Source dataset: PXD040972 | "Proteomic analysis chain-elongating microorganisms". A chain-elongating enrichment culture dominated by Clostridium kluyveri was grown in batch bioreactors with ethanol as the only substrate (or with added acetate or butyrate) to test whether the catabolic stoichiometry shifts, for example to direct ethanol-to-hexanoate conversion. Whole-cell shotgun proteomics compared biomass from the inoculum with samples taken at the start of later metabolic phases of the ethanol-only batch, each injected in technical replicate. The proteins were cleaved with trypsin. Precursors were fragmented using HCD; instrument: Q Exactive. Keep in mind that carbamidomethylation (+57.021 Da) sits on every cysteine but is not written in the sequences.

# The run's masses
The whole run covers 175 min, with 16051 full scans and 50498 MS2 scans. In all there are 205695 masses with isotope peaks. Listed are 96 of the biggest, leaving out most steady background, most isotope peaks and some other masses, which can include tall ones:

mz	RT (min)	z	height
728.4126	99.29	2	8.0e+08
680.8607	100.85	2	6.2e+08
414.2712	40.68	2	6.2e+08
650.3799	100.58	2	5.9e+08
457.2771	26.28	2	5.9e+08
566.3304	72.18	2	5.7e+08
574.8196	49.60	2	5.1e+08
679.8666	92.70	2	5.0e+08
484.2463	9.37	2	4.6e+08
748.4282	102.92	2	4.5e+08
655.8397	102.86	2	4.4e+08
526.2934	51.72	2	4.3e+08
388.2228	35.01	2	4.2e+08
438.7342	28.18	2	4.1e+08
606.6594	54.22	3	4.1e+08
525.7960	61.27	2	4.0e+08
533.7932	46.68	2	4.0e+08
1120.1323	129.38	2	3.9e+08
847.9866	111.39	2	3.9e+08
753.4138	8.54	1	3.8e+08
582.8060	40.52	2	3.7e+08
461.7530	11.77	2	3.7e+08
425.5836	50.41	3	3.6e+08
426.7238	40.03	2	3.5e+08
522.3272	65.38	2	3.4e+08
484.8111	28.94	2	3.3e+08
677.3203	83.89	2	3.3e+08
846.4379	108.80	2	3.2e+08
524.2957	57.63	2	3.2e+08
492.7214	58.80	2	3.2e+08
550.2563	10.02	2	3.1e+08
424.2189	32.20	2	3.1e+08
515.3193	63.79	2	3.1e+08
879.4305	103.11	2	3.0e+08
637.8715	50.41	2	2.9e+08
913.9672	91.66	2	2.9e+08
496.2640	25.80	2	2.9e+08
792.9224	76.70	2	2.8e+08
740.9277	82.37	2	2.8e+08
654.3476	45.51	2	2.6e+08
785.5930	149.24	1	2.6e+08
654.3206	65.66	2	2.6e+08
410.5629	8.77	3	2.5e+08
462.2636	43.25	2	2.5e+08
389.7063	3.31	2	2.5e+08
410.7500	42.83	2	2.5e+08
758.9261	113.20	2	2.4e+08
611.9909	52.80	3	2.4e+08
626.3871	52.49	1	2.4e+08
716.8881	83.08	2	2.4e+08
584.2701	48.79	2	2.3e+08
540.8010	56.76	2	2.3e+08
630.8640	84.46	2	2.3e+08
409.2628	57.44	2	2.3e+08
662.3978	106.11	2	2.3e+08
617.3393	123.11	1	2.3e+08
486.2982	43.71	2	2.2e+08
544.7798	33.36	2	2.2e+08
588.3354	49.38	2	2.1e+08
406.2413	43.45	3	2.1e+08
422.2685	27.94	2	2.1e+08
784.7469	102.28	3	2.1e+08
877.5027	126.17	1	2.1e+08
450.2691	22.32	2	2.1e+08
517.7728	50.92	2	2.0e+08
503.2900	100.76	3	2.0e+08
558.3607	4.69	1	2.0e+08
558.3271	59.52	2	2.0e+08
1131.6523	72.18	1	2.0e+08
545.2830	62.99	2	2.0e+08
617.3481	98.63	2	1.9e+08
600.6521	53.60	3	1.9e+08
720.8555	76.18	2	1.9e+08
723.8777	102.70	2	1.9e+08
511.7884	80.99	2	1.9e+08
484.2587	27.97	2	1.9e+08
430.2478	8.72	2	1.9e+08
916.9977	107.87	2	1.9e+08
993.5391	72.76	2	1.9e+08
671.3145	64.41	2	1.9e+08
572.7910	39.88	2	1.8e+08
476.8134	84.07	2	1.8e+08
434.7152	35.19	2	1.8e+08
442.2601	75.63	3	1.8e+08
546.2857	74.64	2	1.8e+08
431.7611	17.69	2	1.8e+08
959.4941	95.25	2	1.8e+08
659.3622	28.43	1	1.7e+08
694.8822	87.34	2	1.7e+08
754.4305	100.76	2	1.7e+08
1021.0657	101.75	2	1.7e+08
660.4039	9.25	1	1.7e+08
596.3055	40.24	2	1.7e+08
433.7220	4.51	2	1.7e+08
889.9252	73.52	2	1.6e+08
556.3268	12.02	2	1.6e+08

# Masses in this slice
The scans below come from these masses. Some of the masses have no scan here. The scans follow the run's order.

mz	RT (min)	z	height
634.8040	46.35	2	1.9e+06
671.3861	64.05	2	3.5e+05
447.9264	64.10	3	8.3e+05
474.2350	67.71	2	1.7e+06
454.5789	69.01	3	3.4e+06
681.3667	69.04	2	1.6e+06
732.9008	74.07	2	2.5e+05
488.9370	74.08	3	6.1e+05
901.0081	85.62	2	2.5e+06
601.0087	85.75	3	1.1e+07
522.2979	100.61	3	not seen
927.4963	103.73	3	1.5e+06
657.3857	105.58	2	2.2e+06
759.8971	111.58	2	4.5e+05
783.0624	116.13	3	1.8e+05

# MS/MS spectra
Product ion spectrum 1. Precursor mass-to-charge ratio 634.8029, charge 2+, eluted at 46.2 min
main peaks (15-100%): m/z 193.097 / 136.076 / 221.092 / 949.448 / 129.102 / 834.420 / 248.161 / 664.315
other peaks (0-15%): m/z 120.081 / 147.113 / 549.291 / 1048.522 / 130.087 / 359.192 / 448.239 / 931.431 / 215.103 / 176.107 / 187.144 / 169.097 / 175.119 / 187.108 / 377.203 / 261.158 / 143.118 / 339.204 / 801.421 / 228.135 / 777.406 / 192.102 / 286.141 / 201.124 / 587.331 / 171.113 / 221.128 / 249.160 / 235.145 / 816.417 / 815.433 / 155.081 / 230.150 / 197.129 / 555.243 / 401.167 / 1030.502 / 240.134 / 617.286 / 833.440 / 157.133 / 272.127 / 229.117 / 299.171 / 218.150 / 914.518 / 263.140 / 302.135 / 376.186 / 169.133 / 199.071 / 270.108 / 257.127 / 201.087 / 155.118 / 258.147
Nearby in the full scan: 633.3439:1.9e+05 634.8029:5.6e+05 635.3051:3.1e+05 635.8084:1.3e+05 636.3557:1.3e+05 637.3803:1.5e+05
Candidate: GYVDGLN[+0.9840]TAETK (0.99)
Assignments:
129.102  y1-H2O
130.087  y1-NH3
136.076  imm(Y)
143.118  int. GL-CO
147.113  y1
171.113  int. GL
187.108  int. VD-CO
193.097  a2
201.087  int. AE
201.124  int. LN[+0.9840]-CO
215.103  int. VD
221.092  b2
229.117  int. LN[+0.9840]
230.150  y2-H2O
235.145  int. YV-CO
248.161  y2
263.140  int. YV
286.141  int. DGL
302.135  int. TAE
359.192  y3-H2O
377.203  y3
401.167  int. DGLN[+0.9840]
448.239  y4
549.291  y5
664.315  y6
777.406  y7
816.417  y8-H2O
834.420  y8
931.431  y9-H2O
949.448  y9
1030.502  y10-H2O
1048.522  y10

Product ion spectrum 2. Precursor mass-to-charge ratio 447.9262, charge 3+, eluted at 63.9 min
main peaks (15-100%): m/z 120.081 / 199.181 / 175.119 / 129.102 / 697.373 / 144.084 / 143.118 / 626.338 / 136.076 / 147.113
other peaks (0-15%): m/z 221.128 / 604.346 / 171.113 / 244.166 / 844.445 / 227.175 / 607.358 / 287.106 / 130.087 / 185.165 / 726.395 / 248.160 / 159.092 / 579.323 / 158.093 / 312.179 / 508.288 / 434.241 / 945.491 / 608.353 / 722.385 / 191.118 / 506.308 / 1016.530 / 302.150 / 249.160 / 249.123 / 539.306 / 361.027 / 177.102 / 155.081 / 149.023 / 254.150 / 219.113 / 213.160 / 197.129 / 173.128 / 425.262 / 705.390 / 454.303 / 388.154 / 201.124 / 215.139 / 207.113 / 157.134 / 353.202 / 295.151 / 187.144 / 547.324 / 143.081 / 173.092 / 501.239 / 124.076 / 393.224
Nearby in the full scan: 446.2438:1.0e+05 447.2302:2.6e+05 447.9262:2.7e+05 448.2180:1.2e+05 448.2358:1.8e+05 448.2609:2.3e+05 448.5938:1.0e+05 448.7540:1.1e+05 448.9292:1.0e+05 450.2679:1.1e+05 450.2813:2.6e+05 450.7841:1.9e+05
Candidate: IIVATFASNIHR (0.99)
Assignments:
120.081  imm(F)
143.118  int. VA-CO
155.081  int. AT-H2O
158.093  y1-NH3
171.113  int. VA
173.092  int. AT
175.119  y1
185.165  int. IV-CO
191.118  int. FA-CO
199.181  a2
213.160  int. IV
219.113  int. FA
221.128  int. TF-CO
227.175  b2
249.123  int. TF
295.151  y2-NH3
312.179  y2
425.262  y3
539.306  y4
626.338  y5
697.373  y6
844.445  y7
945.491  y8
1016.530  y9

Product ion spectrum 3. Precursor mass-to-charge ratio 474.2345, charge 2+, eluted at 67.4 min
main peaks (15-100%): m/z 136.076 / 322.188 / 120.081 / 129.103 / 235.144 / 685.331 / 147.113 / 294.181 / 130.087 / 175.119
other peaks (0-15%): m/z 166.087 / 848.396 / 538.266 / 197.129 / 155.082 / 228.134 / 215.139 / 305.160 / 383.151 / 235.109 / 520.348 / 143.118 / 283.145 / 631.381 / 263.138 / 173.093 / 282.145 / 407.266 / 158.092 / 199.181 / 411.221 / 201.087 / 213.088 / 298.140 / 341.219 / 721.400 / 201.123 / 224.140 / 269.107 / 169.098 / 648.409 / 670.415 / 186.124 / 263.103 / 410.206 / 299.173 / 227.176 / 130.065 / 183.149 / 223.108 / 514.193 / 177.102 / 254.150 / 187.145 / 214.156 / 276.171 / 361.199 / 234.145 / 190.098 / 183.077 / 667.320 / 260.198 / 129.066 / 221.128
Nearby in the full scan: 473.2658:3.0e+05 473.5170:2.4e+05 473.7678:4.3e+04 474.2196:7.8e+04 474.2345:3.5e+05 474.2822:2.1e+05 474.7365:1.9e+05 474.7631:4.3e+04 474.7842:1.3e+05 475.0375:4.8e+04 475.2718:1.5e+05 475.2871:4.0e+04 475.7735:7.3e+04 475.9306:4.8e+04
Candidate: VYFTDFR (0.95)
Assignments:
120.081  imm(F)
136.076  imm(Y)
158.092  y1-NH3
175.119  y1
235.109  int. DF-CO
235.144  a2
263.103  int. DF
263.138  b2
305.160  y2-NH3
322.188  y2
410.206  b3
538.266  y4
667.320  y5-H2O
685.331  y5
848.396  y6

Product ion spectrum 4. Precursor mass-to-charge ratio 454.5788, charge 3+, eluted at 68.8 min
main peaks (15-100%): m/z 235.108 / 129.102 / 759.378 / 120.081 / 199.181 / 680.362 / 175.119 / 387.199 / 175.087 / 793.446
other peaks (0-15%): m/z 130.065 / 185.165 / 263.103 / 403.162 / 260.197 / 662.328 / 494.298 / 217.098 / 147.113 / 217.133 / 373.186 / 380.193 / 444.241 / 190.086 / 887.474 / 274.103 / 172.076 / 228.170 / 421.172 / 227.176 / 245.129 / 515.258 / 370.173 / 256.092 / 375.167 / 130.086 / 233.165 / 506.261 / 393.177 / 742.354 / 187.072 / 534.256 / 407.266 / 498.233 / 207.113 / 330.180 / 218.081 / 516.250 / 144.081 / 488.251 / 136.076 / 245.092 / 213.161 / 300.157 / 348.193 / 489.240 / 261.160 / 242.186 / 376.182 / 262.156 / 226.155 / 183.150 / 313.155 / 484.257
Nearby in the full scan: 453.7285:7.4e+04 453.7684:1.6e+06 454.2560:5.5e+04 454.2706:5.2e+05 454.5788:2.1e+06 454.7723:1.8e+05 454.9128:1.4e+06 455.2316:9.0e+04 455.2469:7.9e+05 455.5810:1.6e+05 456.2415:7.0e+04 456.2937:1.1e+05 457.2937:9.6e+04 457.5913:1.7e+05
Candidate: DFIVKPFQPDR (0.99)
Assignments:
120.081  imm(F)
175.119  y1
185.165  int. IV-CO
213.161  int. IV
217.133  int. PF-CO
226.155  int. KP
228.170  int. VK
233.165  int. FI-CO
235.108  a2
245.092  b2-H2O
245.129  int. PF
261.160  int. FI
263.103  b2
348.193  a3
370.173  y3-NH3
373.186  int. PFQ
380.193  y6++
387.199  y3
444.241  y7++
498.233  y4-NH3
515.258  y4
662.328  y5
742.354  y6-NH3
759.378  y6
887.474  y7

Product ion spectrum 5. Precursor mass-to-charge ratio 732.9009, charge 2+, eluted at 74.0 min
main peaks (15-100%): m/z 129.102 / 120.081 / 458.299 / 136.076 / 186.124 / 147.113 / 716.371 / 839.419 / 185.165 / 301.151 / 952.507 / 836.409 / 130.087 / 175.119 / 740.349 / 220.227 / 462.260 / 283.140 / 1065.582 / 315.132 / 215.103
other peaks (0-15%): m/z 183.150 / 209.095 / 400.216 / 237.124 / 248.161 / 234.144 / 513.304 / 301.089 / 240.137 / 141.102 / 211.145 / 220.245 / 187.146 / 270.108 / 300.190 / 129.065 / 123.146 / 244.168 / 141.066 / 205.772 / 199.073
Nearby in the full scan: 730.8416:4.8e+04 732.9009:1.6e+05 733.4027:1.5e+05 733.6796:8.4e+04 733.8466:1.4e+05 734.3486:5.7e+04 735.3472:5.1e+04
Candidate: GKDVLIVYDDLSK (0.99)
Assignments:
129.102  y1-H2O
130.087  y1-NH3
136.076  imm(Y)
147.113  y1
186.124  b2
234.144  y2
283.140  b3-H2O
301.151  b3
400.216  b4
462.260  y4
513.304  b5
740.349  y6
839.419  y7
952.507  y8
1065.582  y9

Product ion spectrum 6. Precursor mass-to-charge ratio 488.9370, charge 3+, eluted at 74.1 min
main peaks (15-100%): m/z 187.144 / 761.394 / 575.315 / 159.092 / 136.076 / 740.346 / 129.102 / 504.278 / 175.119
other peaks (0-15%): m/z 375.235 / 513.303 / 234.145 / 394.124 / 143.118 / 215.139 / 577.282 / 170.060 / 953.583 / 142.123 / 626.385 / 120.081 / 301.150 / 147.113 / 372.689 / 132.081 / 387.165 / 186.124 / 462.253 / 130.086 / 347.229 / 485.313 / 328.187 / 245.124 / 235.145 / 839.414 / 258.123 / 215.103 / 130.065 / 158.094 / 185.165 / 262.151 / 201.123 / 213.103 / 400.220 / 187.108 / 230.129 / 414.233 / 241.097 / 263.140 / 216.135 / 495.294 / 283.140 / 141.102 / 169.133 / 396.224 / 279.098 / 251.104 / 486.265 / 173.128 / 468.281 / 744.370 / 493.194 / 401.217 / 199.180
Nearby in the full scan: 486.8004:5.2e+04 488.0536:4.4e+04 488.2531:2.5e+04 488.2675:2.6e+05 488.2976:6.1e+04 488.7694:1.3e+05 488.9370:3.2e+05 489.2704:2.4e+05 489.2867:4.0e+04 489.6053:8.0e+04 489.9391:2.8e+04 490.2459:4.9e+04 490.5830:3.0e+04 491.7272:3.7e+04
Same neutral mass as scan 5, in a different charge state and at about the same time. Shared peaks include scan 5's b3, b4, b5, y1, y2, y4, y6 and y7.
Candidate: GKDVLIVYDDLSK (0.99)
Assignments:
129.102  y1-H2O
130.086  y1-NH3
136.076  imm(Y)
147.113  y1
186.124  b2
216.135  y2-H2O
234.145  y2
283.140  b3-H2O
301.150  b3
328.187  int. DVL
347.229  y3
394.124  int. YDD
400.220  b4
462.253  y4
493.194  int. VYDD
495.294  b5-H2O
513.303  b5
577.282  y5
626.385  b6
740.346  y6
839.414  y7

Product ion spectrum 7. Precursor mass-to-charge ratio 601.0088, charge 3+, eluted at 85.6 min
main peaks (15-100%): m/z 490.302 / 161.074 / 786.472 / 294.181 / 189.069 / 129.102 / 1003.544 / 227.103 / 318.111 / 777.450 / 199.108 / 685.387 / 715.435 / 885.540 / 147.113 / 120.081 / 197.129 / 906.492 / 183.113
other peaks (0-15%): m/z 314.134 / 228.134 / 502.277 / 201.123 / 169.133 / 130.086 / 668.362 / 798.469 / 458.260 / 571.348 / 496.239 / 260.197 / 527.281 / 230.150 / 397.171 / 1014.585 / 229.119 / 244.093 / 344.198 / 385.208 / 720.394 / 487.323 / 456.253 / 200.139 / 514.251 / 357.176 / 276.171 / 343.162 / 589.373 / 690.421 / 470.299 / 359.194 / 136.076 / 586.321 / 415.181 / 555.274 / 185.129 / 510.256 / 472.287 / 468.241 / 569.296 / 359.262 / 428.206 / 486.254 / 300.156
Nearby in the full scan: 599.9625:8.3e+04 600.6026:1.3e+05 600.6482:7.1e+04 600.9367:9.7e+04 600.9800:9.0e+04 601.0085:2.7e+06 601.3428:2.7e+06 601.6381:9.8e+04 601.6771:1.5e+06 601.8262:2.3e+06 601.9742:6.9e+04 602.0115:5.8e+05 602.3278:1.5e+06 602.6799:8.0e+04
Candidate: TKEVINIPESTVPVFK (0.99)
Assignments:
120.081  imm(F)
129.102  y1-H2O
130.086  y1-NH3
147.113  y1
197.129  y3++
230.150  b2
276.171  y2-H2O
294.181  y2
314.134  int. PES
344.198  int. PVF
359.194  b3
385.208  int. STVP
415.181  int. PEST
458.260  b4
470.299  int. KEVI
490.302  y4
502.277  y9++
514.251  int. PESTV
571.348  b5
589.373  y5
668.362  b6-NH3
685.387  b6
690.421  y6
777.450  y7
798.469  b7
906.492  y8
1003.544  y9
Likely also present: GMEVAIDQVLK, 2+, precursor 601.83. Ions: b2 189.069, y2 260.197, b3 318.111, y4 487.323, y6 715.435, y7 786.472, y8 885.540, y9 1014.585

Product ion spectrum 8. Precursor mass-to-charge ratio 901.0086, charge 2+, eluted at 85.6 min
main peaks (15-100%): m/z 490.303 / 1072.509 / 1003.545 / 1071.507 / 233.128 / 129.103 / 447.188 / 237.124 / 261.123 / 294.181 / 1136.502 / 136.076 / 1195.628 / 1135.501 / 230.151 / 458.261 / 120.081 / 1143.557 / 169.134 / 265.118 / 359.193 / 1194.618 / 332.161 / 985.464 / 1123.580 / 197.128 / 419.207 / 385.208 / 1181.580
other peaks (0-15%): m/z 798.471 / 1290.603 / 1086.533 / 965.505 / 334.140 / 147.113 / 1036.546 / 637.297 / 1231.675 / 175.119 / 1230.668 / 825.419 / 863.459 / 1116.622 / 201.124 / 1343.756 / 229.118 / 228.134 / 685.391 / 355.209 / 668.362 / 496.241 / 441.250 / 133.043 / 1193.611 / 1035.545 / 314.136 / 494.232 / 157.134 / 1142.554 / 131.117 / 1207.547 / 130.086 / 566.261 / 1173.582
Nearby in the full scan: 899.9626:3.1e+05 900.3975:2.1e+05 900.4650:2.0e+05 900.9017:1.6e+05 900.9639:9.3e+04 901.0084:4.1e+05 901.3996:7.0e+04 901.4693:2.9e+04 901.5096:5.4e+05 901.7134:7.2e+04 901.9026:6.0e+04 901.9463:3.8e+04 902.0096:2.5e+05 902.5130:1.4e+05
Same neutral mass as scan 7, in a different charge state and at about the same time. Shared peaks include scan 7's b3, b4, b6, b7, y1, y2, y4 and y9.
Candidate: TKEVINIPESTVPVFK (0.99)
Assignments:
120.081  imm(F)
129.103  y1-H2O
130.086  y1-NH3
147.113  y1
230.151  b2
294.181  y2
314.136  int. PES
359.193  b3
385.208  int. STVP
458.261  b4
490.303  y4
668.362  b6-NH3
685.391  b6
798.471  b7
1003.545  y9
1116.622  y10
1195.628  b11-NH3
1230.668  y11
1231.675  y11 M+1
1343.756  y12

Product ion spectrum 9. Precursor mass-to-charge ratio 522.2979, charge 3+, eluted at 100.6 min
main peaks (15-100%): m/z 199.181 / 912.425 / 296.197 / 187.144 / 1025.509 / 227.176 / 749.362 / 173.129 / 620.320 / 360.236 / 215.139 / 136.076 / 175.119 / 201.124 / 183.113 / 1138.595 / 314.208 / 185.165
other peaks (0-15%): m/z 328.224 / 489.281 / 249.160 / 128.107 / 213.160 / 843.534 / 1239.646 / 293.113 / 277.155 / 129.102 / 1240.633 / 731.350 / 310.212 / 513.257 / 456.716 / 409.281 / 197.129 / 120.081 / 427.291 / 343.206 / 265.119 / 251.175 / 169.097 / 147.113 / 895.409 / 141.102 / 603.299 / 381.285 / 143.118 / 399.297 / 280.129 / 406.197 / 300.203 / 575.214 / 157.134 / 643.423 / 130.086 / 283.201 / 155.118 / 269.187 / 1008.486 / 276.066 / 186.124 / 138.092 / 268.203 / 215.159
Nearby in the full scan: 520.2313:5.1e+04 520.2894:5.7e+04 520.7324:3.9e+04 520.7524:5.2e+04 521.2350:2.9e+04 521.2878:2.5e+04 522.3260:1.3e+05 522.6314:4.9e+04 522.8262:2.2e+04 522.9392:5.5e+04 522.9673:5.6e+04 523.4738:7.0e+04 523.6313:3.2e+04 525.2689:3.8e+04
Candidate: ILVTLLYE[+14.0157]M[+15.9949]QRR (0.85)
Assignments:
136.076  imm(Y)
175.119  y1
199.181  a2
227.176  b2
409.281  b4-H2O
427.291  b4
456.716  y6++
513.257  y7++
620.320  y9++
731.350  y5-H2O
749.362  y5
895.409  y6-NH3
912.425  y6
1008.486  y7-NH3
1025.509  y7
1138.595  y8
1239.646  y9

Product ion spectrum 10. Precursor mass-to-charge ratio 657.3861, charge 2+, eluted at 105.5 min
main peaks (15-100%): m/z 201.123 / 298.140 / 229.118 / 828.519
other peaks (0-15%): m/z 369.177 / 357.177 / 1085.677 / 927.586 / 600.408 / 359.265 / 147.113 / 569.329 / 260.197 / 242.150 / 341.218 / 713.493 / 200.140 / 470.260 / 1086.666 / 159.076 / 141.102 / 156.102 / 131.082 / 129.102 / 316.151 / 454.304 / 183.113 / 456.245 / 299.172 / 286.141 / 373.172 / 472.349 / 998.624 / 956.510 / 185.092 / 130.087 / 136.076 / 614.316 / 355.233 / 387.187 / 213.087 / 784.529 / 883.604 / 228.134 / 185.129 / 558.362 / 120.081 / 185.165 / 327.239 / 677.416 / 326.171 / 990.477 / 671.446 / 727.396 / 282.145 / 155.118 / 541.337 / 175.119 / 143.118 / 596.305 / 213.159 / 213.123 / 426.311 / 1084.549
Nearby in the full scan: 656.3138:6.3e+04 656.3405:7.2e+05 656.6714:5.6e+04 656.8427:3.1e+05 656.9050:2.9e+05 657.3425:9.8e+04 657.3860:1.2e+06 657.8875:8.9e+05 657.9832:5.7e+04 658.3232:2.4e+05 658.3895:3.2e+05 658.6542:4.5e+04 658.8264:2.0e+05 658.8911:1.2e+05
Candidate: DISAVDLGAIVIK (0.99)
Assignments:
129.102  y1-H2O
130.087  y1-NH3
131.082  int. SA-CO
147.113  y1
159.076  int. SA
185.129  int. AI
185.165  int. IV-CO
201.123  a2
213.159  int. IV
229.118  b2
242.150  int. LGA
260.197  y2
286.141  int. AVD
298.140  b3-H2O
316.151  b3
341.218  int. GAIV
355.233  int. LGAI
357.177  int. DLGA
359.265  y3
369.177  b4-H2O
373.172  int. SAVD
387.187  b4
472.349  y4
600.408  y6
713.493  y7
828.519  y8
927.586  y9
998.624  y10

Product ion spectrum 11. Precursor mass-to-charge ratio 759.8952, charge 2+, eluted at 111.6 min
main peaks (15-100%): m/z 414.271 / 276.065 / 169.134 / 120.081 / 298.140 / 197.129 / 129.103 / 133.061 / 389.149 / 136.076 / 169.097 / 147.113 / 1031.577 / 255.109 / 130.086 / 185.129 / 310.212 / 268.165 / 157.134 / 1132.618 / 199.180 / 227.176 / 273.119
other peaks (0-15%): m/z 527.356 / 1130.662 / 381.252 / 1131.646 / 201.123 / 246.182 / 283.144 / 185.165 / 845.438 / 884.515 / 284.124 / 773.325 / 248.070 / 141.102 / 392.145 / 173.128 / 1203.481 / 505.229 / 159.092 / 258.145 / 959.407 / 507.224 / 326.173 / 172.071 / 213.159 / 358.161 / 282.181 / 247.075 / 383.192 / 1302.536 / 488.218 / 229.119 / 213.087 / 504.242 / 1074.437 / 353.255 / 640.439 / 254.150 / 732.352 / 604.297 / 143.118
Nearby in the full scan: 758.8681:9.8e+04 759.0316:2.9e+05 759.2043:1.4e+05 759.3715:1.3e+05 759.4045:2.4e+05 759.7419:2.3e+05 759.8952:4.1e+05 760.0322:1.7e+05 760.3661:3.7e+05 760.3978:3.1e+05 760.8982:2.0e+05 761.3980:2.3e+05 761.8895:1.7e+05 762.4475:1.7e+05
Candidate: DCIVFEDILPAVK (0.99)
Assignments:
120.081  imm(F)
129.103  y1-H2O
130.086  y1-NH3
147.113  y1
246.182  y2
248.070  a2
268.165  int. PAV
276.065  b2
358.161  int. EDI
389.149  b3
392.145  int. FED
414.271  y4
488.218  b4
505.229  int. FEDI
527.356  y5
640.439  y6
884.515  y8
1031.577  y9
Likely also present: LAPVLAFYTVEDWHEACEK, 3+, precursor 760.03. Ions: b2 185.129, b3 282.181, b4 381.252, y4 507.224, y6 773.325, y7 959.407, y8 1074.437, y9 1203.481, y10 1302.536

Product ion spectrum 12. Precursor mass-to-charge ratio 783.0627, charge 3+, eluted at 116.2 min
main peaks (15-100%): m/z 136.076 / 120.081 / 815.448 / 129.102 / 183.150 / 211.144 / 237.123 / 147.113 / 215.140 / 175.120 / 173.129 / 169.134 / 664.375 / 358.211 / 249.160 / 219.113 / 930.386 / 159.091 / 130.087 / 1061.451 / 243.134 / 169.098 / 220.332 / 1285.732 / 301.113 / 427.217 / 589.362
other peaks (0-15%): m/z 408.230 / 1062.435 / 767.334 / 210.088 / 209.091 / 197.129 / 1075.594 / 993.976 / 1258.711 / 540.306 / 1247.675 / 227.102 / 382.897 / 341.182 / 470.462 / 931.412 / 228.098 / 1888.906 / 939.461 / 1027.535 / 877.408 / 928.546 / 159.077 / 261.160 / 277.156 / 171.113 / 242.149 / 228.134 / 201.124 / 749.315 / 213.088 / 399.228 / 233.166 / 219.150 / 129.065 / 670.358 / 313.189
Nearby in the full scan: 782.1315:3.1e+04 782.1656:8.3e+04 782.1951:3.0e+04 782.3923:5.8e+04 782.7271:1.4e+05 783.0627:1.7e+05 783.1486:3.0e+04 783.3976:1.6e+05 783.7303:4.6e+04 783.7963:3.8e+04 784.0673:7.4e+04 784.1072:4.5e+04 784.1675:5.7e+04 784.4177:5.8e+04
Candidate: ETGHENVYMPLFIPESLLEK picked at isotope +1 (0.90)
Assignments:
120.081  imm(F)
129.102  y1-H2O
130.087  y1-NH3
136.076  imm(Y)
147.113  y1
213.088  b2-H2O
358.211  int. PLF
399.228  y7-H2O++
408.230  y7++
427.217  int. IPES
540.306  int. PESLL
589.362  y5
749.315  b7-H2O
767.334  b7
815.448  y7
928.546  y8
930.386  b8
1061.451  b9
1075.594  y9
1285.732  y11

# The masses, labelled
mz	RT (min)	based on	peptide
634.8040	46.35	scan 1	GYVDGLN[+0.9840]TAETK
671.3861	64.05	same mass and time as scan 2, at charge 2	IIVATFASNIHR
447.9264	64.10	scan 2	IIVATFASNIHR
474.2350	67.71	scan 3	VYFTDFR
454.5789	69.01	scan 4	DFIVKPFQPDR
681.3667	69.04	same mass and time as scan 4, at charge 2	DFIVKPFQPDR
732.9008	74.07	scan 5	GKDVLIVYDDLSK
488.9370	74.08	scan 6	GKDVLIVYDDLSK
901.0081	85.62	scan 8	TKEVINIPESTVPVFK
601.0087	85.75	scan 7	TKEVINIPESTVPVFK
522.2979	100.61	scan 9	ILVTLLYE[+14.0157]M[+15.9949]QRR
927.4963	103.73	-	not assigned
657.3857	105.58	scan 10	DISAVDLGAIVIK
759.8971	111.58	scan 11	DCIVFEDILPAVK
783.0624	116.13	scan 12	ETGHENVYMPLFIPESLLEK picked at isotope +1